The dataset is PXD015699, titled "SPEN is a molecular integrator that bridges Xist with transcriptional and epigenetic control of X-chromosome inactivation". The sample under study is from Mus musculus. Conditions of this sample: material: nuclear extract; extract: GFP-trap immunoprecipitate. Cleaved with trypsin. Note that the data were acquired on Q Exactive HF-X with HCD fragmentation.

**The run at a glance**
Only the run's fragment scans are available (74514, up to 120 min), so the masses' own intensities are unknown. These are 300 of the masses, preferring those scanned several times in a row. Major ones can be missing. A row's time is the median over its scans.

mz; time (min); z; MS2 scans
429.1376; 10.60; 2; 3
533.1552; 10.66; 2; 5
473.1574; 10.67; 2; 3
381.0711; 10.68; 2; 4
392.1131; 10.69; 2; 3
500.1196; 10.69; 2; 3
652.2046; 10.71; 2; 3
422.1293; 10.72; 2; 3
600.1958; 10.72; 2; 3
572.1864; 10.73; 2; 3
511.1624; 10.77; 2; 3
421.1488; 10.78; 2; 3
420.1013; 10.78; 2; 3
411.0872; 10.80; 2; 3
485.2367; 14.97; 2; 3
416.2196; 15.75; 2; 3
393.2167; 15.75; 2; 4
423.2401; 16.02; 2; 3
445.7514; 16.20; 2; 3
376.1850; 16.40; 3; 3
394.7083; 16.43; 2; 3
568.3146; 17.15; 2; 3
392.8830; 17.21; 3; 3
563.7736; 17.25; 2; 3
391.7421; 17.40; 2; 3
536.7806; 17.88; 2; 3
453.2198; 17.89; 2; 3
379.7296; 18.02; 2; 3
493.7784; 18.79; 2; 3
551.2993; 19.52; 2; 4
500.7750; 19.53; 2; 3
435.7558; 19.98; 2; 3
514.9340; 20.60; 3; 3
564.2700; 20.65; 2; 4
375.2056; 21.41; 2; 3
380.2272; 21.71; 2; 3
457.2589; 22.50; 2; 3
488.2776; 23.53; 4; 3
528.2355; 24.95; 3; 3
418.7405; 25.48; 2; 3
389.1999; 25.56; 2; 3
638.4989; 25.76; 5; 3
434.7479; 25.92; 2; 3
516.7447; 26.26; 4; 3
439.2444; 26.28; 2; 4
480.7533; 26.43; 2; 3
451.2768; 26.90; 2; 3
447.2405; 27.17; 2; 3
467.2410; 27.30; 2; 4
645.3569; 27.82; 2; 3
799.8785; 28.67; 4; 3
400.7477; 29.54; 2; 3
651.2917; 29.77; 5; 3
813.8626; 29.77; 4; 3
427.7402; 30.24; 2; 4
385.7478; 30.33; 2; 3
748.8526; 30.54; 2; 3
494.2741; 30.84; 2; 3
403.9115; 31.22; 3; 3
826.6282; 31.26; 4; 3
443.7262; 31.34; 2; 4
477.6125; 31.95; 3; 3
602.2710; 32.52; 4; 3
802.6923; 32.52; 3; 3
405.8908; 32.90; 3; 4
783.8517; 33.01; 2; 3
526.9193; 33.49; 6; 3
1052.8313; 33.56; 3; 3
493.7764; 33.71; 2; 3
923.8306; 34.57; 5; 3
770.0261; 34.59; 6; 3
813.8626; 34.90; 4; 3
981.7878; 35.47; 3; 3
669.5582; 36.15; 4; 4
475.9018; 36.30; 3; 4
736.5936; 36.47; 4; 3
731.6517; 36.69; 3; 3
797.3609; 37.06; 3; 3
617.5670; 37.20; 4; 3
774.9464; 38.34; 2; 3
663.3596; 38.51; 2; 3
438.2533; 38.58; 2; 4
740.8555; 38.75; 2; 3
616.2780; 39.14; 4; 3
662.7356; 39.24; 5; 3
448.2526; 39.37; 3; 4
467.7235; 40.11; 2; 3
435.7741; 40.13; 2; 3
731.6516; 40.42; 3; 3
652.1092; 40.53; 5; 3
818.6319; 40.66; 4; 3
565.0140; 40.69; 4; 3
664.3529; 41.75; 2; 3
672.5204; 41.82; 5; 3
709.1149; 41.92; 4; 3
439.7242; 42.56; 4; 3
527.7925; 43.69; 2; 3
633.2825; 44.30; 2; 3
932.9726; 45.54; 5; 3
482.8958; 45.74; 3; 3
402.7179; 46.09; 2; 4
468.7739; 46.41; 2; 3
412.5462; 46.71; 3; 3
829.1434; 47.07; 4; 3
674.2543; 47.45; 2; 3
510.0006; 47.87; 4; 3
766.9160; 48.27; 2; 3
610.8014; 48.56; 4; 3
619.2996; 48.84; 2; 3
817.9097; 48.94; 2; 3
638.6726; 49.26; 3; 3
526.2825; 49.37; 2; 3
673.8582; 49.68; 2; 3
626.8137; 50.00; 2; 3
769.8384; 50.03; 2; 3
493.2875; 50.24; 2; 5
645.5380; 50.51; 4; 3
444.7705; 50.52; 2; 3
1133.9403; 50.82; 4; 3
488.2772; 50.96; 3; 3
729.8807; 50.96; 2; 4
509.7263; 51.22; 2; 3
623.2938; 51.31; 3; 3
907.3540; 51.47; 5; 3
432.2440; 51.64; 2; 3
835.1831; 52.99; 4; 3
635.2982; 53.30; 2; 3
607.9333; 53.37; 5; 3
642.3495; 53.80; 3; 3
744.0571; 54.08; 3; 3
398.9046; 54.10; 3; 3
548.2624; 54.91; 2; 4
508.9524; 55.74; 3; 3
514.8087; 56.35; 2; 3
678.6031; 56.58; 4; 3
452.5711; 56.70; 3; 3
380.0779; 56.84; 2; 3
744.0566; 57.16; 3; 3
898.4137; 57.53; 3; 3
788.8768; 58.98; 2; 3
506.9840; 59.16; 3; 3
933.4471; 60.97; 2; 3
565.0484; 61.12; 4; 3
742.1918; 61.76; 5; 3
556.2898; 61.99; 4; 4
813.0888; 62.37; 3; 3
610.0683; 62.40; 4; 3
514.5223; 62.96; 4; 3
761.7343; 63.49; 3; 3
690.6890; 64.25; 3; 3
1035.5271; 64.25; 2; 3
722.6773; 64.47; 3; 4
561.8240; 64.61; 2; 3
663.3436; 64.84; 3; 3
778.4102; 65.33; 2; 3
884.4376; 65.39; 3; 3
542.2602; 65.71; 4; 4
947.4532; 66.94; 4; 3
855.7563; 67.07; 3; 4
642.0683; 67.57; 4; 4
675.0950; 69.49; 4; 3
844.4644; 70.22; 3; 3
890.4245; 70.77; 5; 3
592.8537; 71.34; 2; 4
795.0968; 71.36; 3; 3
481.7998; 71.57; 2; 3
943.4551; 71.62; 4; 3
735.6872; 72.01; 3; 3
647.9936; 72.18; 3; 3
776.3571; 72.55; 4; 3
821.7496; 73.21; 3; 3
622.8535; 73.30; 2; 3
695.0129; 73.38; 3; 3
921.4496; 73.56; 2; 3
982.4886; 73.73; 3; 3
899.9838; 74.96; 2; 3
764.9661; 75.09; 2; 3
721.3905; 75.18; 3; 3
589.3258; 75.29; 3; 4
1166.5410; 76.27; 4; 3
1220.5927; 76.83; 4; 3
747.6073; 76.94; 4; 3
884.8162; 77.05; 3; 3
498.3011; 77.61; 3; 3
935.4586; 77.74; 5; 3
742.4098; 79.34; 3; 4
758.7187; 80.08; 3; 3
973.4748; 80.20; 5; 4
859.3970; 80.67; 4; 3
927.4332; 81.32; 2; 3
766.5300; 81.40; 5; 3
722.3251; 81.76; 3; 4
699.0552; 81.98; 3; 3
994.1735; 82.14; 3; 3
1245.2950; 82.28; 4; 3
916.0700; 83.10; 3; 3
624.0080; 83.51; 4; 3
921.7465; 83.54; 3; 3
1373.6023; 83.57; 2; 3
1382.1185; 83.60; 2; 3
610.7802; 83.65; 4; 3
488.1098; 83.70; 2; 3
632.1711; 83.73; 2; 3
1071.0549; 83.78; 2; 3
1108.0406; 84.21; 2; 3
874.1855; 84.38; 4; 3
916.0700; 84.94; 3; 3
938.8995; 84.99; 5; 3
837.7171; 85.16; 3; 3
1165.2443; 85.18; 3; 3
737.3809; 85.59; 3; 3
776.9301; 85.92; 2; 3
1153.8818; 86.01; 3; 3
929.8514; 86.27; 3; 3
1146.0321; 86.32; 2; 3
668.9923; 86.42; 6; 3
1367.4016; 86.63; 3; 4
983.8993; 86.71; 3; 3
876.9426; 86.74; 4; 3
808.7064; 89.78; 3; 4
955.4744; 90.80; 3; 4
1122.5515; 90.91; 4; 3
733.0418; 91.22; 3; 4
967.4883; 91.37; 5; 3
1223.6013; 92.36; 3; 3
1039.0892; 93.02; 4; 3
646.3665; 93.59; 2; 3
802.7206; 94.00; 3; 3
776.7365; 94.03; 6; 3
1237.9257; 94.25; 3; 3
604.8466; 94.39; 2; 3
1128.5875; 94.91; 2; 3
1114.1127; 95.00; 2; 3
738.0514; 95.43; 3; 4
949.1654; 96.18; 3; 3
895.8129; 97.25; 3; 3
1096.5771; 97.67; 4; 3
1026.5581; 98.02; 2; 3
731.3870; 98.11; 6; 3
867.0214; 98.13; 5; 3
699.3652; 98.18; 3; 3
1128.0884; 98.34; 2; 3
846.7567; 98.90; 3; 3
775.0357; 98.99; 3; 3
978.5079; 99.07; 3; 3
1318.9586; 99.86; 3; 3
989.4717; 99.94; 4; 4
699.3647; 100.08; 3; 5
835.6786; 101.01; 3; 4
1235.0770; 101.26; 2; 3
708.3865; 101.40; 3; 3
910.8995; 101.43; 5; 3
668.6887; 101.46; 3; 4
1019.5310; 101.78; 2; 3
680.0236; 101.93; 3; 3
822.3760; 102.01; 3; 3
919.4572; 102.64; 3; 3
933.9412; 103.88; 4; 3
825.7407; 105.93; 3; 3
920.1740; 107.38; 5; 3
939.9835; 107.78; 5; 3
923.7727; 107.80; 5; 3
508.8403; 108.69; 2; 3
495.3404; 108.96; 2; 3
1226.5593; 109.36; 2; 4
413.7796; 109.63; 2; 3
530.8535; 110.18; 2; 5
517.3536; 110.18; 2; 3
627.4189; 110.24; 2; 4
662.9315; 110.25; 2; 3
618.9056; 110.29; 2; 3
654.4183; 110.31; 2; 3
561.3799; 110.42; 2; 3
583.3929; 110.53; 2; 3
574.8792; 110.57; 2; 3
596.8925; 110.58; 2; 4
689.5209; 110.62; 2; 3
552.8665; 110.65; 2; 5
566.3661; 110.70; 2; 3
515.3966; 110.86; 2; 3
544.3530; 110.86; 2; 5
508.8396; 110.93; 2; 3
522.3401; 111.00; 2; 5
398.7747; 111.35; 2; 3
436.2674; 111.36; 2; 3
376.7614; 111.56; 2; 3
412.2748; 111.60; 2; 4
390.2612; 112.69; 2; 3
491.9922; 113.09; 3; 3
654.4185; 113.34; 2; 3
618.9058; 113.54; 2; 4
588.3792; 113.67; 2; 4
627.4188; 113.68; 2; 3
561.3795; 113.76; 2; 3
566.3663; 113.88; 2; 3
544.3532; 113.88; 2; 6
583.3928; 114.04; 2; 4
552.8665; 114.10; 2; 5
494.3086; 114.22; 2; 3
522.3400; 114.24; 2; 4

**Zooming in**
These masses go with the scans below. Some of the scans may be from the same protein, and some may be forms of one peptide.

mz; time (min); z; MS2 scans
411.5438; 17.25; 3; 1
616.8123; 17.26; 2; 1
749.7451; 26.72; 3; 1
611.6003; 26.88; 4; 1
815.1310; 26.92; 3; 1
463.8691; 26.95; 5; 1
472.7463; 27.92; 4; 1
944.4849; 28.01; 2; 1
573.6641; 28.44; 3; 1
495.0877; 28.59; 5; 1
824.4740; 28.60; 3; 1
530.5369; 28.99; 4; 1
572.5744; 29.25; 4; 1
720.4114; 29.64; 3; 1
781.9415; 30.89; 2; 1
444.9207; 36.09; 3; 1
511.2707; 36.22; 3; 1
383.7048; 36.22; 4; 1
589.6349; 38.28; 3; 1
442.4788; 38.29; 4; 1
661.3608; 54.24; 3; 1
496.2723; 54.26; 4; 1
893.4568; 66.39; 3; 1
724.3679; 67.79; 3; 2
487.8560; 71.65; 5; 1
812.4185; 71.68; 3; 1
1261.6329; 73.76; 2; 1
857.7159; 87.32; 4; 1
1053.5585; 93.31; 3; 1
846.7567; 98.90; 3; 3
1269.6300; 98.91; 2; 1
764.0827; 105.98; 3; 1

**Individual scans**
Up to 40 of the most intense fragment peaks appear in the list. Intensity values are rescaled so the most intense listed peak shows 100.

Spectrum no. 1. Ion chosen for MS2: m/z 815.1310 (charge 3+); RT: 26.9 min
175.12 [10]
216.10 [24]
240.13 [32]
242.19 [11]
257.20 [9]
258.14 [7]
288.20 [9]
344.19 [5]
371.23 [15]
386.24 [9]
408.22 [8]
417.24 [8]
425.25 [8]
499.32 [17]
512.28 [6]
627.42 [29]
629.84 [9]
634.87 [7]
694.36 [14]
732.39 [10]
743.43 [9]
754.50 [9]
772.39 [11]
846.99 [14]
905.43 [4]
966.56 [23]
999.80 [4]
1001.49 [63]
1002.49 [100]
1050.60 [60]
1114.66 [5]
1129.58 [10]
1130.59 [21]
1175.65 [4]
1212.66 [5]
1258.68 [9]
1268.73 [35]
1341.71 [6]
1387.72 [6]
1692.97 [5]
Possible identities: {"SQKPAPAAPAQKPGTSTAPVVVGKR": "highly likely, 90%"}
Source protein: a variant or close relative of Kinesin-like protein KIFC1 (Kifc1, Q9QWT9)
Peak identities:
175.12  y1
216.10  b2
240.13  APA internal
344.19  b3
408.22  PAPAA internal
425.25  QKPA internal
512.28  b5
634.87  y13^2+
743.43  y23^3+
754.50  y7
846.99  y17^2+
966.56  y20^2+
1050.60  y22^2+
1114.66  y11
1175.65  b12
1268.73  y13
1692.97  y17

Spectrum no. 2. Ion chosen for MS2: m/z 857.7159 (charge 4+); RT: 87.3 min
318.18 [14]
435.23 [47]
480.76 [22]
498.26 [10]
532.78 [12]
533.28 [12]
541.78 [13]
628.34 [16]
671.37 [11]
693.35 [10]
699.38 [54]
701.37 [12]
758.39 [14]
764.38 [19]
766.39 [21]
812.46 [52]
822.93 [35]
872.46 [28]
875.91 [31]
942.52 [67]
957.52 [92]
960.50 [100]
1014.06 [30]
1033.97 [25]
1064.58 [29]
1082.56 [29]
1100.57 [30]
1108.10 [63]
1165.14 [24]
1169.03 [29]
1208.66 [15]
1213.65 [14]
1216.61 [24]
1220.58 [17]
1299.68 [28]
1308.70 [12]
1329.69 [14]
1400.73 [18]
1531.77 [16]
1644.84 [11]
Possible identities: {"LRETQAINSSLSTLGLVIMALSNKESHVPYR": "almost certain, 99%"}
Source protein: Kinesin-like protein KIFC1 (Kifc1, Q9QWT9)
Peak identities:
435.23  y3
498.26  b9-H2O^2+
541.78  b10-H2O^2+
628.34  b5
699.38  b6
701.37  b13^2+
758.39  y6
766.39  y13^2+
812.46  b7
822.93  y14^2+
872.46  y15^2+
957.52  y17^2+
1014.06  y18^2+
1064.58  y19^2+
1082.56  b10-H2O
1100.57  b10
1108.10  y20^2+
1213.65  b11
1216.61  y10
1299.68  y24-H2O^2+
1308.70  y24^2+
1329.69  y11
1400.73  y12
1531.77  y13
1644.84  y14

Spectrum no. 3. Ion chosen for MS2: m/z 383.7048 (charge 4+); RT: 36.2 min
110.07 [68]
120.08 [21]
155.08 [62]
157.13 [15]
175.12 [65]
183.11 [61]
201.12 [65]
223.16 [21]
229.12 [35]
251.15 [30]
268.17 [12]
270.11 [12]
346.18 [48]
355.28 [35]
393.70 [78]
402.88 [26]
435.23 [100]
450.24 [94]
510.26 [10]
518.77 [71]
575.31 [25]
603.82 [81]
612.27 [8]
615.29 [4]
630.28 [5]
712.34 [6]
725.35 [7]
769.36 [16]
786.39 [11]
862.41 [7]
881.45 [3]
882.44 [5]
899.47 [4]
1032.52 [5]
Possible identities: {"LDPGLHLGPGERDR": "almost certain, 99%"}
Source protein: Kinesin-like protein KIFC1 (Kifc1, Q9QWT9)
Peak identities:
110.07  imm(H)
155.08  PG internal
175.12  y1
201.12  a2
223.16  LH-CO internal
229.12  b2
251.15  LH internal
268.17  PGL internal
270.11  DPG internal
346.18  y9^3+
393.70  y7^2+
402.88  y11^3+
435.23  y12^3+
450.24  y8^2+
518.77  y9^2+
575.31  y10^2+
603.82  y11^2+
712.34  y6-NH3
769.36  y7-NH3
786.39  y7
882.44  y8-NH3
899.47  y8

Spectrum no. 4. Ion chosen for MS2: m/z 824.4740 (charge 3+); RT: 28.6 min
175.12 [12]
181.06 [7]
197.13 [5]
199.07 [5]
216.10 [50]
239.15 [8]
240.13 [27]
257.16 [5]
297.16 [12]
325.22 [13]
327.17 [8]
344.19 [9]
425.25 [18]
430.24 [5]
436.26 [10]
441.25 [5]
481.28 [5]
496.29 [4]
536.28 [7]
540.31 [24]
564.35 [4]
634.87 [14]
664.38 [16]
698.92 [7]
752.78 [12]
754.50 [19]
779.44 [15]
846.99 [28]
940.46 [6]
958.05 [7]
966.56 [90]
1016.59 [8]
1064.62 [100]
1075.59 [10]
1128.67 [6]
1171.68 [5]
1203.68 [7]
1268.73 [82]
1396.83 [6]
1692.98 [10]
Possible identities: {"SQKPVPAAPAQKPGTSTAPVVVGKR": "highly likely, 90%"}
Source protein: Kinesin-like protein KIFC1 (Kifc1, Q9QWT9)
Peak identities:
175.12  y1
197.13  PV internal
199.07  b2-NH3
216.10  b2
240.13  PAA internal
257.16  QK internal
297.16  PAQ internal
325.22  KPV internal
327.17  b3-NH3
344.19  b3
425.25  PAQK internal
430.24  b9-NH3^2+
436.26  PVPAA internal
441.25  b4
536.28  PAAPAQ internal
540.31  b5
634.87  y13^2+
698.92  y14^2+
752.78  y23^3+
754.50  y7
779.44  b8
846.99  y17^2+
958.05  y20-NH3^2+
966.56  y20^2+
1064.62  y22^2+
1075.59  b11
1128.67  y23^2+
1171.68  y12
1203.68  b12
1268.73  y13
1396.83  y14
1692.98  y17

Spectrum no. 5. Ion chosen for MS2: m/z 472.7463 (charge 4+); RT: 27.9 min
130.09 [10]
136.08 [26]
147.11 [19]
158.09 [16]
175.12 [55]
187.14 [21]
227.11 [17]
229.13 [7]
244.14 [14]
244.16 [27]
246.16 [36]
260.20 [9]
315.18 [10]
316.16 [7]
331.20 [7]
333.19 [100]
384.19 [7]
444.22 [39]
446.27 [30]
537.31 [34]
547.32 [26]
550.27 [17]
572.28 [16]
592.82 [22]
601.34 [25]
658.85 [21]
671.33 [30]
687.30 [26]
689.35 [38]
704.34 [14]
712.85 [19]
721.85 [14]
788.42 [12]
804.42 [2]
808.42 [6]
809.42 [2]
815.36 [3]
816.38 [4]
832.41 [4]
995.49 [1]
Possible identities: {"SRAEQDQQRLETLSAR": "almost certain, 99%"}
Source protein: Kinesin-like protein KIFC1 (Kifc1, Q9QWT9)
Peak identities:
158.09  b3^2+
175.12  y1
227.11  b2-NH3
229.13  y2-NH3
244.14  b2
246.16  y2
315.18  b3
316.16  y3-NH3
333.19  y3
444.22  b4
446.27  y4
537.31  y9^2+
547.32  y5
550.27  b9^2+
572.28  b5
592.82  y10-NH3^2+
601.34  y10^2+
658.85  y11^2+
671.33  b11^2+
687.30  b6
712.85  b12-H2O^2+
721.85  b12^2+
815.36  b7

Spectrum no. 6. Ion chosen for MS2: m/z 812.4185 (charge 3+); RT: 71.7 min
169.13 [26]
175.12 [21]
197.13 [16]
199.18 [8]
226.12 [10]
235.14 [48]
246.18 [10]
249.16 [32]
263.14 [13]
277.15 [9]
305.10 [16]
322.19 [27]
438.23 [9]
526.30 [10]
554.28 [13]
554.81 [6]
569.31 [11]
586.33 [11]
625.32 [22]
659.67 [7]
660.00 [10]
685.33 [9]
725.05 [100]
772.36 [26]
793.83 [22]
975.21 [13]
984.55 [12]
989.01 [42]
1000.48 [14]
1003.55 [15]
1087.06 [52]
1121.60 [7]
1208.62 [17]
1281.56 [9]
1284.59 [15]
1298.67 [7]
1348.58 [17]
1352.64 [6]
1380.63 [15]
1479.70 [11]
Possible identities: {"YVPVSCEKEVEALLHLAHQNR": "highly likely, 90%"}
Source protein: Kinesin-like protein KIFC1 (Kifc1, Q9QWT9)
Peak identities:
175.12  y1
235.14  a2
263.14  b2
438.23  y7^2+
554.28  y4
625.32  y5
725.05  y19^3+
989.01  y17^2+
1087.06  y19^2+
Likely co-fragmented peptide: YLGGSM[Oxidation]DLSTFDFR (2+, m/z 812.87): b2 277.15, y2 322.19, y5 685.33, y6 772.36, y8 1000.48, y12 1348.58

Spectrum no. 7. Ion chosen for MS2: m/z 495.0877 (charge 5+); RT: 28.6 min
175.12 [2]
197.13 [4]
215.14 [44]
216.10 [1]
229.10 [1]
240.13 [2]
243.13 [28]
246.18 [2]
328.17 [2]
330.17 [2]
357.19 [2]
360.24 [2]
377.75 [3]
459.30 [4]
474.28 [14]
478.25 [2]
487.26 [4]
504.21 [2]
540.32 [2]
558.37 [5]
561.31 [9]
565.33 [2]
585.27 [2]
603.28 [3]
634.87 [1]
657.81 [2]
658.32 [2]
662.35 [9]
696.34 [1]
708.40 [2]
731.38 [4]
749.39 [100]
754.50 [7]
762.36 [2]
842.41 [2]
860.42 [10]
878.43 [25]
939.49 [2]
The same neutral mass as scan 4, in a different charge state and at about the same time. Recurring here: scan 4's b2, b5, y1, y7 and y13^2+.
Possible identities: {"SQKPVPAAPAQKPGTSTAPVVVGKR": "highly likely, 90%"}
Source protein: Kinesin-like protein KIFC1 (Kifc1, Q9QWT9)
Peak identities:
175.12  y1
216.10  b2
360.24  y3
377.75  y7^2+
459.30  y4
540.32  b5
558.37  y5
634.87  y13^2+
708.40  b7
754.50  y7

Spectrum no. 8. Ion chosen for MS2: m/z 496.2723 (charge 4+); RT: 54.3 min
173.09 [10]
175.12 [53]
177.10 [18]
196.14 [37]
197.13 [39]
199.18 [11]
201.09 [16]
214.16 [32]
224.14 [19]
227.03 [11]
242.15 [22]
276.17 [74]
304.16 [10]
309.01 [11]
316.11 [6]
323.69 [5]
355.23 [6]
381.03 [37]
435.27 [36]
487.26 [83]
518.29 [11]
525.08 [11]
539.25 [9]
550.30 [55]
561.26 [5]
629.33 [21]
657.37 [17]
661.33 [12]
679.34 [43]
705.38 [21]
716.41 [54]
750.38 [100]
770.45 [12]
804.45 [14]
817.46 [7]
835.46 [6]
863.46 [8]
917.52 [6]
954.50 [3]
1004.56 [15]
Possible identities: {"LLQELQGERLQLQEER": "highly likely, 90%"}
Source protein: Kinesin-like protein KIFC1 (Kifc1, Q9QWT9)
Peak identities:
175.12  y1
199.18  a2
304.16  y2
355.23  b3
561.26  y4
629.33  y10^2+

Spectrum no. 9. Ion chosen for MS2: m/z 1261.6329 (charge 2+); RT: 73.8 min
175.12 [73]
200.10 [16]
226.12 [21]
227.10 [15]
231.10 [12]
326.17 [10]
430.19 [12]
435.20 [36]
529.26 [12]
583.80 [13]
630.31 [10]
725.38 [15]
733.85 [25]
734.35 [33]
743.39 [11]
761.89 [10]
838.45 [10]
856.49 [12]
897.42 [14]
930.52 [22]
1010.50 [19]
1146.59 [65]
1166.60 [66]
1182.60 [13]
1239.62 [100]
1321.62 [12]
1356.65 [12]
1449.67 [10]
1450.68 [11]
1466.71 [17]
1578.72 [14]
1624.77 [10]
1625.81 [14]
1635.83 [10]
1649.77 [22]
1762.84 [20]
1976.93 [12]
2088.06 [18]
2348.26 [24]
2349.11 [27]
Possible identities: {"TEAQVTLLAEQGDRLYGLEMER": "almost certain, 99%"}
Source protein: Kinesin-like protein KIFC1 (Kifc1, Q9QWT9)
Peak identities:
175.12  y1
200.10  AQ internal
231.10  b2
430.19  b4
435.20  y3
529.26  b5
630.31  b6
725.38  b7-H2O
733.85  y12^2+
734.35  y6
743.39  b7
838.45  b8-H2O
856.49  b8
897.42  y7
1010.50  y8
1146.59  y20^2+
1166.60  y9
1321.62  y11-NH3
1356.65  b13
1449.67  y12-NH3
1450.68  y12-NH3 M+1
1466.71  y12
1578.72  y13-NH3
1649.77  y14-NH3
1762.84  y15-NH3
2088.06  b19

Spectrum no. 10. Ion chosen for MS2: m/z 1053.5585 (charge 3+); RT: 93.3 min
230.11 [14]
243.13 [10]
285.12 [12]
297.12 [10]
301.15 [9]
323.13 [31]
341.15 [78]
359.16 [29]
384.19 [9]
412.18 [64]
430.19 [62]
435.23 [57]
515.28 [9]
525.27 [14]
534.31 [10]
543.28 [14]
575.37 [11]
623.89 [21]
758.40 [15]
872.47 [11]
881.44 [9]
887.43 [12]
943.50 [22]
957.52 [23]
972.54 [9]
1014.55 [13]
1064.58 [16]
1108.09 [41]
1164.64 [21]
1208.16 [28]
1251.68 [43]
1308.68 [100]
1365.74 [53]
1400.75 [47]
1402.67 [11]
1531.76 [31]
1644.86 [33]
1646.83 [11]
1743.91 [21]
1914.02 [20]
Against scan 2, the neutral mass is about 269.18 Da lighter. Shared peaks include that scan's y12, y13, y14, y15^2+, y17^2+, y19^2+, y20^2+ and y24^2+. Moved by the same mass: that scan's b5 to 359.16 (b3 here), b6 to 430.19 (b4 here), b7 to 543.28 (b5 here).
Possible identities: {"ETQAINSSLSTLGLVIMALSNKESHVPYR": "almost certain, 99%"}
Source protein: Kinesin-like protein KIFC1 (Kifc1, Q9QWT9)
Peak identities:
230.11  TQ internal
301.15  TQA internal
341.15  b3-H2O
359.16  b3
412.18  b4-H2O
430.19  b4
435.23  y3
525.27  b5-H2O
534.31  y4
543.28  b5
758.40  y6
872.47  y15^2+
887.43  y7
957.52  y17^2+
1064.58  y19^2+
1108.09  y20^2+
1164.64  y21^2+
1208.16  y22^2+
1251.68  y23^2+
1308.68  y24^2+
1400.75  y12
1531.76  y13
1644.86  y14
1743.91  y15
1914.02  y17

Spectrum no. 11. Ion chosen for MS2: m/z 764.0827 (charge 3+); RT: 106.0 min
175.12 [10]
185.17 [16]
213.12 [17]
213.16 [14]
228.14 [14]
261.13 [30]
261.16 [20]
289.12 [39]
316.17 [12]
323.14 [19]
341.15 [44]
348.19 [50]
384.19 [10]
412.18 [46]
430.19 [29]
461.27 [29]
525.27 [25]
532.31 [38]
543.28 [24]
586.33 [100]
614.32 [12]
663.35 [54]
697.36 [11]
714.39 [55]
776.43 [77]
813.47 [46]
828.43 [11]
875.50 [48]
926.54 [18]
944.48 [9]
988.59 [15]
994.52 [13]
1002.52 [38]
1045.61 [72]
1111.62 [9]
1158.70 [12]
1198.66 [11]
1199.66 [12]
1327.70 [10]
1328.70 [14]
Compared with scan 10, this peptide measures about 868.43 Da lighter. Recurring here: scan 10's b4 and b5. Moved by the same mass: scan 10's y13 to 663.35 (y6 here), y14 to 776.43 (y7 here), y15 to 875.50 (y8 here), y17 to 1045.61 (y10 here).
Possible identities: {"ETQAINSSLSTLGLVIMALSNK": "almost certain, 99%"}
Source protein: Kinesin-like protein KIFC1 (Kifc1, Q9QWT9)
Peak identities:
185.17  LV-CO internal
213.16  LV internal
228.14  IN internal
261.16  y2
316.17  IMA internal
341.15  b3-H2O
348.19  y3
412.18  b4-H2O
430.19  b4
461.27  y4
525.27  b5-H2O
532.31  y5
543.28  b5
663.35  y6
776.43  y7
875.50  y8
944.48  b9
988.59  y9
1045.61  y10
1158.70  y11

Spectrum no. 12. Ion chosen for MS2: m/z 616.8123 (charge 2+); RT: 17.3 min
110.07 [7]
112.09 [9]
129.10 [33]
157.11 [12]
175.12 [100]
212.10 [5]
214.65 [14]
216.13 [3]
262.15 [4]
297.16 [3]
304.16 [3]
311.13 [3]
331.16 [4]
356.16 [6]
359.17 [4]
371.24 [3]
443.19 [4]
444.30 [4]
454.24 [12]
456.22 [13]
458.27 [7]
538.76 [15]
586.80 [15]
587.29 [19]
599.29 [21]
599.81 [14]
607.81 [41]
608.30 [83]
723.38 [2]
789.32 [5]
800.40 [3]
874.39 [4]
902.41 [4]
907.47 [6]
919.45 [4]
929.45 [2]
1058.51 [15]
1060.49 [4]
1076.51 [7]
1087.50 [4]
Possible identities: {"KGQGGECEIRR": "highly likely, 90%"}
Source protein: Kinesin-like protein KIFC1 (Kifc1, Q9QWT9)
Peak identities:
112.09  imm(R-NH3)
157.11  y1-H2O
175.12  y1
297.16  b3-NH3
443.19  b9-NH3^2+
444.30  y3
607.81  prec-H2O^2+
608.30  prec-NH3^2+
789.32  b8
902.41  b9
919.45  y8
1058.51  b10
1087.50  y10-NH3

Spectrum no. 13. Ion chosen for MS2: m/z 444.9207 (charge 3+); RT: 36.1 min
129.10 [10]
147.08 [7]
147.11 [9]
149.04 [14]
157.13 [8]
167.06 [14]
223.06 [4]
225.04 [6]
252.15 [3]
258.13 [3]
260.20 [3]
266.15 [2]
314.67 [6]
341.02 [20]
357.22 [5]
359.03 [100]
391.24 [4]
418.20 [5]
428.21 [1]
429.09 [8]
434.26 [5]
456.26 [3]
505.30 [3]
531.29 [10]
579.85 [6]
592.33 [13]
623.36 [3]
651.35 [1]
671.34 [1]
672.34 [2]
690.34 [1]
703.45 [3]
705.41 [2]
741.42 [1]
Possible identities: {"SSSRLPLSASSLK": "almost certain, 99%"}
Source protein: a variant or close relative of Kinesin-like protein KIFC1 (Kifc1, Q9QWT9)
Peak identities:
129.10  y1-H2O
147.08  a2
147.11  y1
260.20  y2
266.15  b5^2+
314.67  b6^2+
418.20  b4
434.26  y4
505.30  y5
531.29  b5
579.85  y11^2+
592.33  y6
623.36  y12^2+
705.41  y7
741.42  b7

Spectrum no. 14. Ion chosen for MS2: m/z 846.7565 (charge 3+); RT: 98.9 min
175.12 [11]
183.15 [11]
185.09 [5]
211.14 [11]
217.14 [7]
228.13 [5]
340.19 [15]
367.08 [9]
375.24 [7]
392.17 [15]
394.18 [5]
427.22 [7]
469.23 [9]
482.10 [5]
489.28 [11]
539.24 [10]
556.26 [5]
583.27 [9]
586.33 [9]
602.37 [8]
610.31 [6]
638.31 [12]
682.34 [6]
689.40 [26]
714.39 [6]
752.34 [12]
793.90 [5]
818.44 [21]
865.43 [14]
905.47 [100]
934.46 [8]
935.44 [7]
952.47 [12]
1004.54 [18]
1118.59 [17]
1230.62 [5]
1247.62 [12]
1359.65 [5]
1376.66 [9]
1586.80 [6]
Possible identities: {"M[Oxidation]LMFVNISPLEENVSESLNSLR": "about even, 55%", "MLM[Oxidation]FVNISPLEENVSESLNSLR": "about even, 45%"}
The doubt is over which residue is modified.
Source protein: Kinesin-like protein KIFC1 (Kifc1, Q9QWT9)
Peak identities, assuming the first:
175.12  y1
183.15  PL-CO internal
185.09  SP internal
211.14  PL internal
228.13  NI internal
340.19  PLE internal
375.24  y3
392.17  b3
427.22  SPLE internal
469.23  PLEE internal
489.28  y4
539.24  b4
583.27  PLEEN internal
602.37  y5
610.31  a5
638.31  b5
682.34  PLEENV internal
689.40  y6
752.34  b6
793.90  y14^2+
818.44  y7
865.43  b7
905.47  y8
934.46  b8-H2O
935.44  b8-NH3
952.47  b8
1004.54  y9
1118.59  y10
1230.62  y11-NH3
1247.62  y11
1359.65  y12-NH3
1376.66  y12
1586.80  y14

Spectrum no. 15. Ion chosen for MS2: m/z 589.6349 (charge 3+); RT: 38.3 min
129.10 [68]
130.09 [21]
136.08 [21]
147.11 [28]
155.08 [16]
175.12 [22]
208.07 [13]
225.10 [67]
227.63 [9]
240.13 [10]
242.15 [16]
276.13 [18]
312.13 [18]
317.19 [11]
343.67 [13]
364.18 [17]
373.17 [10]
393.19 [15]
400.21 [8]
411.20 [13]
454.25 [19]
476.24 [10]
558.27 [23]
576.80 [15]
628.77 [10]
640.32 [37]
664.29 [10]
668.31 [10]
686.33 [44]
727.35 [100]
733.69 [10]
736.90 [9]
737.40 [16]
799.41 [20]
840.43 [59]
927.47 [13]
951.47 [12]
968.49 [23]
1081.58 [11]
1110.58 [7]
Possible identities: {"SHSVFQLQISGEHAAR": "almost certain, 99%"}
Source protein: Kinesin-like protein KIFC1 (Kifc1, Q9QWT9)
Peak identities:
175.12  y1
225.10  b2
227.63  y4^2+
242.15  QL internal
276.13  FQ internal
312.13  b3
317.19  y3
343.67  b6^2+
364.18  y7^2+
393.19  b4-H2O
400.21  b7^2+
411.20  b4
454.25  y4
476.24  y9-NH3^2+
558.27  b5
640.32  y6
668.31  b6-H2O
686.33  b6
727.35  y7
799.41  b7
840.43  y8
927.47  b8
951.47  y9-NH3
968.49  y9
1081.58  y10

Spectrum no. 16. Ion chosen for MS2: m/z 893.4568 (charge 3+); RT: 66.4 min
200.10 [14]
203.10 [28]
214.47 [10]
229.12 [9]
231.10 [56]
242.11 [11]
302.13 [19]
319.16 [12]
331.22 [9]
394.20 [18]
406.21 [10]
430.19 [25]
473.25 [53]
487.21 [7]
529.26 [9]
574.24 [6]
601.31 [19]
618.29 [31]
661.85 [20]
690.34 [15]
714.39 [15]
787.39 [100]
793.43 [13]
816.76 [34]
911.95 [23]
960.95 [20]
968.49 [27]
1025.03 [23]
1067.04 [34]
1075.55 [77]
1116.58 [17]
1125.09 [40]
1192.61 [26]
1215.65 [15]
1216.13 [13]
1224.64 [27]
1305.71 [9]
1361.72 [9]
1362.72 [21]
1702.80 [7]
Compared with scan 9, the neutral mass is about 156.10 Da heavier. The peaks in common include scan 9's b2, b4 and b5. Shifted by that mass, divided by the ion's charge: scan 9's y1 to 331.22 (y2 here), y20^2+ to 1224.64 (y21^2+ here).
Possible identities: {"TEAQVTLLAEQGDRLYGLEMERR": "highly likely, 90%"}
Source protein: Kinesin-like protein KIFC1 (Kifc1, Q9QWT9)
Peak identities:
200.10  AQ internal
203.10  a2
231.10  b2
302.13  b3
331.22  y2
430.19  b4
529.26  b5
661.85  y10^2+
816.76  y21^3+
911.95  y15^2+
968.49  y16^2+
1025.03  y17^2+
1067.04  y18-NH3^2+
1075.55  y18^2+
1116.58  y19-NH3^2+
1125.09  y19^2+
1216.13  y21-NH3^2+
1224.64  y21^2+

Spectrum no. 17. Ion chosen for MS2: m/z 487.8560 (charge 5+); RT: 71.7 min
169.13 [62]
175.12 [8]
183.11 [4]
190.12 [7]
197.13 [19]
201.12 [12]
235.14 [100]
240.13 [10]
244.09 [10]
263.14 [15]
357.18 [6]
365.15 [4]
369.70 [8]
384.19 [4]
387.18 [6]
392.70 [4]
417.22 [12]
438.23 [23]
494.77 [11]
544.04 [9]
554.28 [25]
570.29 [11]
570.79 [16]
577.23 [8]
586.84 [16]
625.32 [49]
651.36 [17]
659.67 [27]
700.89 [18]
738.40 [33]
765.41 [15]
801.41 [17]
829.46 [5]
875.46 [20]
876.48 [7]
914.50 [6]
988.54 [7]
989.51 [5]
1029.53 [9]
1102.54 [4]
The same neutral mass as scan 6, in a different charge state and at about the same time. Recurring here: scan 6's b2, y1, y4, y5 and y7^2+.
Possible identities: {"YVPVSCEKEVEALLHLAHQNR": "almost certain, 99%"}
Source protein: Kinesin-like protein KIFC1 (Kifc1, Q9QWT9)
Peak identities:
169.13  VP-CO internal
175.12  y1
197.13  VP internal
235.14  a2
263.14  b2
369.70  y6^2+
417.22  y3
438.23  y7^2+
494.77  y8^2+
554.28  y4
586.84  y10^2+
625.32  y5
651.36  y11^2+
659.67  y17^3+
700.89  y12^2+
738.40  y6
765.41  y13^2+
829.46  y14^2+
875.46  y7
988.54  y8
1029.53  y18-H2O^2+

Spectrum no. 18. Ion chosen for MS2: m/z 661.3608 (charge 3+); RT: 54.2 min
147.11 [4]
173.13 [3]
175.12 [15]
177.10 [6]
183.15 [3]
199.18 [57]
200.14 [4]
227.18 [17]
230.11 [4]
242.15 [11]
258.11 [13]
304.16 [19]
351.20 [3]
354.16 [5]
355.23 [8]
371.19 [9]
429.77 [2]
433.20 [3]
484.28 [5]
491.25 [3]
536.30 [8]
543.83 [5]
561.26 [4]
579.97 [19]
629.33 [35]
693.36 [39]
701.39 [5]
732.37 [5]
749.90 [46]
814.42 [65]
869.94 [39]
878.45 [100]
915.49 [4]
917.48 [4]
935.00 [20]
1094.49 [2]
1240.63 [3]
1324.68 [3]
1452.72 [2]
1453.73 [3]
Same neutral mass as scan 8, at another charge and at about the same time. Shared peaks include scan 8's b3, y1, y2, y4 and y10^2+.
Possible identities: {"LLQELQGERLQLQEER": "almost certain, 99%"}
Source protein: Kinesin-like protein KIFC1 (Kifc1, Q9QWT9)
Peak identities:
175.12  y1
199.18  a2
227.18  b2
230.11  QE-CO internal
242.15  LQ internal
258.11  QE internal
304.16  y2
355.23  b3
371.19  LQE internal
433.20  y3
484.28  b4
536.30  y8^2+
561.26  y4
629.33  y10^2+
693.36  y11^2+
749.90  y12^2+
814.42  y13^2+
869.94  y14-NH3^2+
878.45  y14^2+
915.49  y7
935.00  y15^2+
1240.63  y10-NH3

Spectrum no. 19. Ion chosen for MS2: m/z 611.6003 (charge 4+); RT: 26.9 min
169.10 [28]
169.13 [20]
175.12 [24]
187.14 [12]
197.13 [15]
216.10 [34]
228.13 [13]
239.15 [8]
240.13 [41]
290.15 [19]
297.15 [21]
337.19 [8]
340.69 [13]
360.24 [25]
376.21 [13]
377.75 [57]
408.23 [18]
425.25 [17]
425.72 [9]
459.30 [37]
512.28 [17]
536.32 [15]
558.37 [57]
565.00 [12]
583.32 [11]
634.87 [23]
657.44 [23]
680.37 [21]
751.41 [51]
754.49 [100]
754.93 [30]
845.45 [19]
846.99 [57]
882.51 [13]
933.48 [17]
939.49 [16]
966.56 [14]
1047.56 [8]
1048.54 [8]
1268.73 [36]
The same neutral mass as scan 1, at another charge and at about the same time. Shared peaks include scan 1's b2, b5, y1, y7, y13, y13^2+, y17^2+ and y20^2+.
Possible identities: {"SQKPAPAAPAQKPGTSTAPVVVGKR": "almost certain, 99%"}
Source protein: a variant or close relative of Kinesin-like protein KIFC1 (Kifc1, Q9QWT9)
Peak identities:
169.10  PA internal
169.13  PV-CO internal
175.12  y1
197.13  PV internal
216.10  b2
240.13  APA internal
297.15  PAQ internal
337.19  PAPA internal
340.69  b7^2+
360.24  y3
376.21  b8^2+
377.75  y7^2+
408.23  PAPAA internal
425.25  QKPA internal
459.30  y4
512.28  b5
558.37  y5
565.00  y17^3+
634.87  y13^2+
657.44  y6
680.37  b7
751.41  b8
754.49  y7
845.45  b18^2+
846.99  y17^2+
882.51  y18^2+
966.56  y20^2+
1047.56  b11
1268.73  y13

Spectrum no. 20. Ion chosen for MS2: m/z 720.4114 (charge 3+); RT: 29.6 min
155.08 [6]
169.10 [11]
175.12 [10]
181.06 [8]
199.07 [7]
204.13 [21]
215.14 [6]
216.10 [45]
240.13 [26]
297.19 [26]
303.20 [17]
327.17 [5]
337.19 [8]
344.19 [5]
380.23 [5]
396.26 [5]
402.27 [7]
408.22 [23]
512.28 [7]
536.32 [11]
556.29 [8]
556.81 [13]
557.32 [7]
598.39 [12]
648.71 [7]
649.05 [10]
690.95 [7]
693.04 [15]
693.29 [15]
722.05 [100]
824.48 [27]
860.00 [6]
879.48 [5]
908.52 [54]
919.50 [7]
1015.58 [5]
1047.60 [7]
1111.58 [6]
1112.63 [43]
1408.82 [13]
Possible identities: {"SQKPAPAAPAKPGTSTAPVVVGK": "almost certain, 99%"}
Source protein: a variant or close relative of Kinesin-like protein KIFC1 (Kifc1, Q9QWT9)
Peak identities:
155.08  PG internal
169.10  PA internal
199.07  b2-NH3
204.13  y2
216.10  b2
240.13  APA internal
297.19  KPA internal
303.20  y3
327.17  b3-NH3
337.19  PAPA internal
344.19  b3
402.27  y4
408.22  PAPAA internal
512.28  b5
536.32  PAAPAK internal
598.39  y6
648.71  y21^3+
649.05  y21^3+ M+1
824.48  y18^2+
860.00  y19^2+
879.48  b19^2+
908.52  y20^2+
919.50  b10
1015.58  y11
1047.60  b11
1112.63  y12
1408.82  y15

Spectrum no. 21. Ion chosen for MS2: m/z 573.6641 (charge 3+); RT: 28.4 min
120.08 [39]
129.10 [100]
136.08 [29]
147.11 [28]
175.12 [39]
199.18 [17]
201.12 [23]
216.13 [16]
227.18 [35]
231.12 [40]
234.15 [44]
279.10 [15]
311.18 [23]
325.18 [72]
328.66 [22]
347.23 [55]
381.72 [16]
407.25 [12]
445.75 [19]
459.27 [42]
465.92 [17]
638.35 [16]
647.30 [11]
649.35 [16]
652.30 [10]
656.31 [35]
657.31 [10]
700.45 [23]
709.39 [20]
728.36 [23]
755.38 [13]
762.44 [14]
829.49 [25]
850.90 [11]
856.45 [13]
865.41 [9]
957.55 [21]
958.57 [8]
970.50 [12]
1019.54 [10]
Possible identities: {"RLHNQLQELKGNIR": "almost certain, 99%"}
Source protein: Kinesin-like protein KIFC1 (Kifc1, Q9QWT9)
Peak identities:
175.12  y1
325.18  b5^2+
381.72  b6^2+
407.25  b3
445.75  b7^2+
459.27  y4
649.35  b5
700.45  y6
762.44  b6
829.49  y7
957.55  y8
1019.54  b8

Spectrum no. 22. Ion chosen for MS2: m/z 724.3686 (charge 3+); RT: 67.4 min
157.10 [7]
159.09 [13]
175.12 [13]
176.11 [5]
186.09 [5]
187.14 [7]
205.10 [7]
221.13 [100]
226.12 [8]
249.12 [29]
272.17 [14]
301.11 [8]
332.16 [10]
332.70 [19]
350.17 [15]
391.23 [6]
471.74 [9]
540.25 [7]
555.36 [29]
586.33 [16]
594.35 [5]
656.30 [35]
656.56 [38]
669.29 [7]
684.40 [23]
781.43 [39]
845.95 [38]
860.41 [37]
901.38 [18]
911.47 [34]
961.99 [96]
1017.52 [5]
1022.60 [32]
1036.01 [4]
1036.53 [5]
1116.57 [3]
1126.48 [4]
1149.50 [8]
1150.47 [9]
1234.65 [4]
Possible identities: {"TFTMEGGPRGDPQLEGLIPR": "highly likely, 90%"}
Source protein: Kinesin-like protein KIFC1 (Kifc1, Q9QWT9)
Peak identities:
175.12  y1
221.13  a2
226.12  PQ internal
249.12  b2
272.17  y2
332.16  b3-H2O
350.17  b3
555.36  y5
684.40  y6
781.43  y15^2+
845.95  y16^2+
911.47  y17^2+
961.99  y18^2+
1022.60  y9
1149.50  b11

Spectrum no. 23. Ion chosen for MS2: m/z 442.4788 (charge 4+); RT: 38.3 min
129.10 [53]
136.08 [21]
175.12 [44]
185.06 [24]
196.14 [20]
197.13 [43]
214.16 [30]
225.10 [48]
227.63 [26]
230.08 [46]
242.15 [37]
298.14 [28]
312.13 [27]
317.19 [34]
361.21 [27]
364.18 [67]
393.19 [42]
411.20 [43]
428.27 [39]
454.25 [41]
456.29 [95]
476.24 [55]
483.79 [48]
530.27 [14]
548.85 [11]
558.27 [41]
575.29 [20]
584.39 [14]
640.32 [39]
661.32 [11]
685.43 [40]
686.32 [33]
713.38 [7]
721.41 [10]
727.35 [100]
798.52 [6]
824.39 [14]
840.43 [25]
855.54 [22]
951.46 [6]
Same neutral mass as scan 15, at another charge and at about the same time. Recurring here: scan 15's y1, y3, y4, y4^2+, y6, y7, y7^2+ and y8.
Possible identities: {"SHSVFQLQISGEHAAR": "almost certain, 99%"}
Source protein: Kinesin-like protein KIFC1 (Kifc1, Q9QWT9)
Peak identities:
175.12  y1
214.16  QL-CO internal
225.10  b2
227.63  y4^2+
242.15  QL internal
312.13  b3
317.19  y3
364.18  y7^2+
393.19  b4-H2O
411.20  b4
454.25  y4
476.24  y9-NH3^2+
530.27  a5
558.27  b5
640.32  y6
686.32  b6
727.35  y7
840.43  y8
951.46  y9-NH3

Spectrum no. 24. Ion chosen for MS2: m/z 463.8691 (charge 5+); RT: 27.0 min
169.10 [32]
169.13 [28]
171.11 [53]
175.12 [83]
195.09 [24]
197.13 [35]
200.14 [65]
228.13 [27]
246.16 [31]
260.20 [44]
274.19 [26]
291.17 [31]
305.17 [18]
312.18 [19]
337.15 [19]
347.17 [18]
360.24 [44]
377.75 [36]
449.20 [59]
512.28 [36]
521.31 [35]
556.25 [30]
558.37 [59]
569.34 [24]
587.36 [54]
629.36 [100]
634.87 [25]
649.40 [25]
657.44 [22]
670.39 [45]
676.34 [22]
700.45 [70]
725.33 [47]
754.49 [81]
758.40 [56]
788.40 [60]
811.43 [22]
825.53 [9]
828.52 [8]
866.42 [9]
Relative to scan 20, the neutral mass is about 156.10 Da heavier. Shared peaks include scan 20's b5. Moved by the same mass: scan 20's y2 to 360.24 (y3 here), y4 to 558.37 (y5 here), y6 to 754.49 (y7 here).
Possible identities: {"SQKPAPAAPAKPGTSTAPVVVGKR": "highly likely, 90%"}
Source protein: a variant or close relative of Kinesin-like protein KIFC1 (Kifc1, Q9QWT9)
Peak identities:
175.12  y1
305.17  b6^2+
360.24  y3
377.75  y7^2+
512.28  b5
558.37  y5
634.87  y13^2+
657.44  y6
754.49  y7
825.53  y8

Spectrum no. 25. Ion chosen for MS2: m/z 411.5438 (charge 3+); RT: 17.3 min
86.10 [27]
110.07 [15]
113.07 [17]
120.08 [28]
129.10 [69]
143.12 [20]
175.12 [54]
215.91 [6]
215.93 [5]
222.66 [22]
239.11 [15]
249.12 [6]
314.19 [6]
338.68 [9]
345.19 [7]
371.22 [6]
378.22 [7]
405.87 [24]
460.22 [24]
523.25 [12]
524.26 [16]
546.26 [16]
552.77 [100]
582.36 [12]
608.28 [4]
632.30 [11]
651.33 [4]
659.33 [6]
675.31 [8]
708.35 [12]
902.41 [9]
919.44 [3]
The same neutral mass as scan 12, at another charge and at about the same time. Shared peaks include that scan's b9, y1 and y8.
Possible identities: {"KGQGGECEIRR": "almost certain, 99%"}
Source protein: Kinesin-like protein KIFC1 (Kifc1, Q9QWT9)
Peak identities:
86.10  imm(L/I)
175.12  y1
222.66  y3^2+
314.19  y2-NH3
338.68  y5^2+
405.87  prec-NH3^3+
460.22  y8^2+
524.26  y9^2+
552.77  y10^2+
659.33  y5-NH3
902.41  b9
919.44  y8

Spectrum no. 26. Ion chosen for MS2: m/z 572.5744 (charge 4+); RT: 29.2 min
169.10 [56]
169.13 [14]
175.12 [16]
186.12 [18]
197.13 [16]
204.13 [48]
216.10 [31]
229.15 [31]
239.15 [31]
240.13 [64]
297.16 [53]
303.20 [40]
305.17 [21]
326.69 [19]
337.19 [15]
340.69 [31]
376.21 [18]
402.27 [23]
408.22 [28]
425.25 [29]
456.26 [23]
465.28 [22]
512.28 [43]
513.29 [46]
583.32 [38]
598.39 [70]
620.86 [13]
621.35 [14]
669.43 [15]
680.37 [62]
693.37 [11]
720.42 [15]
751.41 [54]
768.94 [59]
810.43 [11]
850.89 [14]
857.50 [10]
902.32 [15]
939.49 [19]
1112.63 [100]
Compared with scan 1, the neutral mass is about 156.10 Da lighter. Recurring here: scan 1's b2 and b5. Shifted by that mass, divided by the ion's charge: that scan's y7 to 598.39 (y6 here), y13 to 1112.63 (y12 here), y17^2+ to 768.94 (y16^2+ here).
Possible identities: {"SQKPAPAAPAQKPGTSTAPVVVGK": "almost certain, 99%"}
Source protein: a variant or close relative of Kinesin-like protein KIFC1 (Kifc1, Q9QWT9)
Peak identities:
169.10  PA internal
169.13  PV-CO internal
186.12  y2-H2O
197.13  PV internal
204.13  y2
216.10  b2
240.13  APA internal
297.16  PAQ internal
303.20  y3
305.17  b6^2+
337.19  PAPA internal
340.69  b7^2+
376.21  b8^2+
402.27  y4
408.22  PAPAA internal
425.25  QKPA internal
512.28  b5
598.39  y6
620.86  y13^2+
669.43  y7
680.37  b7
720.42  y15^2+
751.41  b8
768.94  y16^2+
857.50  y9
1112.63  y12

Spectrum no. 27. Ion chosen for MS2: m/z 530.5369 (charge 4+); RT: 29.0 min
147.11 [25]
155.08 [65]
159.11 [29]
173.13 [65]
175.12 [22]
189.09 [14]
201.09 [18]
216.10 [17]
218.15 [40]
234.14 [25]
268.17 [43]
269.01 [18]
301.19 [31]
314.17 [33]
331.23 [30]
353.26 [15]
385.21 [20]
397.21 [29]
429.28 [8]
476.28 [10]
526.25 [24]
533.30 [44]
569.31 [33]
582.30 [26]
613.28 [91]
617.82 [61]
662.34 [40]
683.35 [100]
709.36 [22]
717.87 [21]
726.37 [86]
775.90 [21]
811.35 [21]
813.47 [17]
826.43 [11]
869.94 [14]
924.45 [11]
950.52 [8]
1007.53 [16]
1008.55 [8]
Possible identities: {"GPLLSTVSQTQGHNAAQKGPK": "almost certain, 99%"}
Source protein: a variant or close relative of Kinesin-like protein KIFC1 (Kifc1, Q9QWT9)
Peak identities:
147.11  y1
155.08  b2
268.17  b3
301.19  y3
429.28  y4
717.87  y14-NH3^2+
726.37  y14^2+
775.90  y15^2+
813.47  y8
826.43  y16^2+
869.94  y17^2+
950.52  y9
1007.53  y10

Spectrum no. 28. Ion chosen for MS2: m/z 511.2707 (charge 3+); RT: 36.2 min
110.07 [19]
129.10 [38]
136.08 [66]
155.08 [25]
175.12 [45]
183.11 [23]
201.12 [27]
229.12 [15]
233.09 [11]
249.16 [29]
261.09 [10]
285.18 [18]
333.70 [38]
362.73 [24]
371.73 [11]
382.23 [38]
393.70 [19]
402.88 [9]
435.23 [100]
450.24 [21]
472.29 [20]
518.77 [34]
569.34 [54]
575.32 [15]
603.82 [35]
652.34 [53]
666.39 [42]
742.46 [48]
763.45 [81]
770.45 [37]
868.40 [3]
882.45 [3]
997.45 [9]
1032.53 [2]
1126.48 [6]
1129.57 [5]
Same neutral mass as scan 3, in a different charge state and at about the same time. Recurring here: scan 3's b2, y1, y7^2+, y8^2+, y9^2+, y11^2+, y11^3+ and y12^3+.
Possible identities: {"LDPGLHLGPGERDR": "almost certain, 99%"}
Source protein: Kinesin-like protein KIFC1 (Kifc1, Q9QWT9)
Peak identities:
110.07  imm(H)
175.12  y1
201.12  a2
229.12  b2
393.70  y7^2+
402.88  y11^3+
435.23  y12^3+
450.24  y8^2+
518.77  y9^2+
603.82  y11^2+
652.34  y12^2+
882.45  y8-NH3

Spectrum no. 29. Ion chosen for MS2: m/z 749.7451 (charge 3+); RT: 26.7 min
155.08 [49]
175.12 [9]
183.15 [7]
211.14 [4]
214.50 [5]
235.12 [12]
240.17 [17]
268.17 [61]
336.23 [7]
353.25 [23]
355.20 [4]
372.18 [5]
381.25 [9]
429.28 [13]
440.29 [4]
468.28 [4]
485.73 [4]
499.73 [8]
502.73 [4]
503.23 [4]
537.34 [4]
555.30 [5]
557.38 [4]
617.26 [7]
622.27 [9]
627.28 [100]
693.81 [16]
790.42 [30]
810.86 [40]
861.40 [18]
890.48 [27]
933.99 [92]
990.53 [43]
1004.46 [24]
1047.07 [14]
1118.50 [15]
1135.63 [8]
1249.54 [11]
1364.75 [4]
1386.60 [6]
Against scan 27, this peptide measures about 128.09 Da heavier. Recurring here: scan 27's b2 and b3. Moved by the same mass, divided by the ion's charge: scan 27's y3 to 429.28 (y4 here), y4 to 557.38 (y5 here), y10 to 1135.63 (y11 here), y14^2+ to 790.42 (y15^2+ here), y16^2+ to 890.48 (y17^2+ here).
Possible identities: {"GPLLSTVSQTQGHNAAQKGPKK": "highly likely, 90%"}
Source protein: a variant or close relative of Kinesin-like protein KIFC1 (Kifc1, Q9QWT9)
Peak identities:
155.08  b2
183.15  PL-CO internal
211.14  PL internal
240.17  a3
268.17  b3
353.25  a4
381.25  b4
429.28  y4
468.28  b5
557.38  y5
790.42  y15^2+
890.48  y17^2+
933.99  y18^2+
990.53  y19^2+
1047.07  y20^2+
1135.63  y11
1364.75  y13
Likely co-fragmented peptide: SRGPGGDPHHMNPHMTFSER (3+, m/z 749.67): y1 175.12, b7 627.28, b9 861.40, y8 1004.46, y9 1118.50, y10 1249.54, y11 1386.60

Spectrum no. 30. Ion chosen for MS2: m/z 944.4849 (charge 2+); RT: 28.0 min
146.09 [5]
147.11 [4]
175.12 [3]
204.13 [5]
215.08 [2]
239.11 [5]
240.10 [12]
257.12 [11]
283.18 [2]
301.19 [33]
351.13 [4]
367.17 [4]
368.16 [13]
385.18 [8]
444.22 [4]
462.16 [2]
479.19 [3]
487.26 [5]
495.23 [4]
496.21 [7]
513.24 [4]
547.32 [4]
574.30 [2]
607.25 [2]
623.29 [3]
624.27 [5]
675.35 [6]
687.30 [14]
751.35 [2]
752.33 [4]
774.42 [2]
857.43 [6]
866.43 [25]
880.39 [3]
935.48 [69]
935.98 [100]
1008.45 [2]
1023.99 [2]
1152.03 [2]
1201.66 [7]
The same neutral mass as scan 5, at another charge and at about the same time. The peaks in common include scan 5's b4, b6, y1 and y5.
Possible identities: {"SRAEQDQQRLETLSAR": "highly likely, 90%"}
Source protein: Kinesin-like protein KIFC1 (Kifc1, Q9QWT9)
Peak identities:
175.12  y1
444.22  b4
547.32  y5
687.30  b6
857.43  b15^2+
935.48  prec-H2O^2+
935.98  prec-NH3^2+
1201.66  y10
Likely co-fragmented peptide: QQQQQQQQQQQQQQQHVTSWPGK (3+, m/z 944.79): y1 147.11, y2 204.13, b2 257.12, y3 301.19, b3 385.18, y4 487.26, b4 513.24, y5 574.30, y6 675.35, y7 774.42

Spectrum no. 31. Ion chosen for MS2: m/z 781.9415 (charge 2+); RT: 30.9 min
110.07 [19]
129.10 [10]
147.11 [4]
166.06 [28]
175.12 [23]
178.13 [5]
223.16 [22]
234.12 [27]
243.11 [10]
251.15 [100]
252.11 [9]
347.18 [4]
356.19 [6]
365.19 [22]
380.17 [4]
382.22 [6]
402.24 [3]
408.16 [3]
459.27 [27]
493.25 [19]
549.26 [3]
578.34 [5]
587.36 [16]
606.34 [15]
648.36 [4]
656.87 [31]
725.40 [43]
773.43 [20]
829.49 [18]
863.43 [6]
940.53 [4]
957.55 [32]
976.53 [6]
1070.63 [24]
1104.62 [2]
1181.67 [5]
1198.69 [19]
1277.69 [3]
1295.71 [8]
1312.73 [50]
Against scan 21, the neutral mass is about 156.10 Da lighter. Recurring here: that scan's y1, y4, y7 and y8. Moved by the same mass: that scan's b3 to 251.15 (b2 here), b5 to 493.25 (b4 here), b6 to 606.34 (b5 here), b8 to 863.43 (b7 here).
Possible identities: {"LHNQLQELKGNIR": "almost certain, 99%"}
Source protein: Kinesin-like protein KIFC1 (Kifc1, Q9QWT9)
Peak identities:
110.07  imm(H)
175.12  y1
223.16  a2
243.11  NQ internal
251.15  b2
252.11  HN internal
347.18  b3-H2O
356.19  NQL internal
365.19  b3
380.17  HNQ internal
402.24  y3
459.27  y4
493.25  b4
578.34  a5
587.36  y5
606.34  b5
648.36  y11-NH3^2+
656.87  y11^2+
725.40  y12^2+
773.43  prec-NH3^2+
829.49  y7
863.43  b7
957.55  y8
976.53  b8
1070.63  y9
1104.62  b9
1181.67  y10-NH3
1198.69  y10
1295.71  y11-NH3
1312.73  y11

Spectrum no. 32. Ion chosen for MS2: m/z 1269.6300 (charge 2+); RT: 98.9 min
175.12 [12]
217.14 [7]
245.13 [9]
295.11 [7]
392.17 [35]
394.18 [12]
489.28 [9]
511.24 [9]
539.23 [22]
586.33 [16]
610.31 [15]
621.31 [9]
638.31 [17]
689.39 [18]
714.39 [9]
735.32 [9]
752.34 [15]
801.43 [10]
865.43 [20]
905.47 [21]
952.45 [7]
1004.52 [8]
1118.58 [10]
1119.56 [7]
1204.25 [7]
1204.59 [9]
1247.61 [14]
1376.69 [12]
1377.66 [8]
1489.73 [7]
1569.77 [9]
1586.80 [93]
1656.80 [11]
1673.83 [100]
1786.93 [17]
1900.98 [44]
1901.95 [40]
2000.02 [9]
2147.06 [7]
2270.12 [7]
Possible identities: {"MLM[Oxidation]FVNISPLEENVSESLNSLR": "highly likely, 95%", "M[Oxidation]LMFVNISPLEENVSESLNSLR": "less likely, 5%"}
The doubt is over which residue is modified.
Source protein: Kinesin-like protein KIFC1 (Kifc1, Q9QWT9)
Peak identities, assuming the first:
175.12  y1
217.14  a2
245.13  b2
295.11  M[Oxidation]F internal
392.17  b3
394.18  M[Oxidation]FV internal
489.28  y4
511.24  a4
539.23  b4
610.31  a5
638.31  b5
689.39  y6
735.32  b6-NH3
752.34  b6
801.43  y7-NH3
865.43  b7
905.47  y8
952.45  b8
1004.52  y9
1118.58  y10
1247.61  y11
1376.69  y12
1489.73  y13
1569.77  y14-NH3
1586.80  y14
1656.80  y15-NH3
1673.83  y15
1786.93  y16
1900.98  y17
2000.02  y18
2147.06  y19

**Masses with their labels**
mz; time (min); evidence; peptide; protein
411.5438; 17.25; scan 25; KGQGGECEIRR; Kifc1
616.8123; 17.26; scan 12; KGQGGECEIRR; Kifc1
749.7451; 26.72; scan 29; GPLLSTVSQTQGHNAAQKGPKK; a variant or close relative of Kifc1
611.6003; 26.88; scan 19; SQKPAPAAPAQKPGTSTAPVVVGKR; a variant or close relative of Kifc1
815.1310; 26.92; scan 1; SQKPAPAAPAQKPGTSTAPVVVGKR; a variant or close relative of Kifc1
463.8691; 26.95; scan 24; SQKPAPAAPAKPGTSTAPVVVGKR; a variant or close relative of Kifc1
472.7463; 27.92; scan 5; SRAEQDQQRLETLSAR; Kifc1
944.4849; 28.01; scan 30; SRAEQDQQRLETLSAR; Kifc1
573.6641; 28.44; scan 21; RLHNQLQELKGNIR; Kifc1
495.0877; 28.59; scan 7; SQKPVPAAPAQKPGTSTAPVVVGKR; Kifc1
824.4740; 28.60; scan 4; SQKPVPAAPAQKPGTSTAPVVVGKR; Kifc1
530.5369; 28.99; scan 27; GPLLSTVSQTQGHNAAQKGPK; a variant or close relative of Kifc1
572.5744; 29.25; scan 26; SQKPAPAAPAQKPGTSTAPVVVGK; a variant or close relative of Kifc1
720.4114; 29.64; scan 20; SQKPAPAAPAKPGTSTAPVVVGK; a variant or close relative of Kifc1
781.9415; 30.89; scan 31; LHNQLQELKGNIR; Kifc1
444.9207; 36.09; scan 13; SSSRLPLSASSLK; a variant or close relative of Kifc1
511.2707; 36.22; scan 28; LDPGLHLGPGERDR; Kifc1
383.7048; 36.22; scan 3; LDPGLHLGPGERDR; Kifc1
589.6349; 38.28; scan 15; SHSVFQLQISGEHAAR; Kifc1
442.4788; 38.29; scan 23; SHSVFQLQISGEHAAR; Kifc1
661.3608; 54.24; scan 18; LLQELQGERLQLQEER; Kifc1
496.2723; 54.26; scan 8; LLQELQGERLQLQEER; Kifc1
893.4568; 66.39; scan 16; TEAQVTLLAEQGDRLYGLEMERR; Kifc1
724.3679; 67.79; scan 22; TFTMEGGPRGDPQLEGLIPR; Kifc1
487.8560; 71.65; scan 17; YVPVSCEKEVEALLHLAHQNR; Kifc1
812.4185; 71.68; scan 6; YVPVSCEKEVEALLHLAHQNR; Kifc1
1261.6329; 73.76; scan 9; TEAQVTLLAEQGDRLYGLEMER; Kifc1
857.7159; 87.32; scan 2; LRETQAINSSLSTLGLVIMALSNKESHVPYR; Kifc1
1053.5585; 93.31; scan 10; ETQAINSSLSTLGLVIMALSNKESHVPYR; Kifc1
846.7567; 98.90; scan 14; M[Oxidation]LMFVNISPLEENVSESLNSLR (site uncertain); Kifc1
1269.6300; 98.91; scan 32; MLM[Oxidation]FVNISPLEENVSESLNSLR (site uncertain); Kifc1
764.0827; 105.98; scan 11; ETQAINSSLSTLGLVIMALSNK; Kifc1

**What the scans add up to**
- Scans 1, 2, 3, 4, 5, 6, 7, 8, 9, 10, 11, 12, 13, 14, 15, 16, 17, 18, 19, 20, 21, 22, 23, 24, 25, 26, 27, 28, 29, 30, 31 and 32: 23 peptides of Kinesin-like protein KIFC1 (Kifc1, Q9QWT9) or of its close relatives.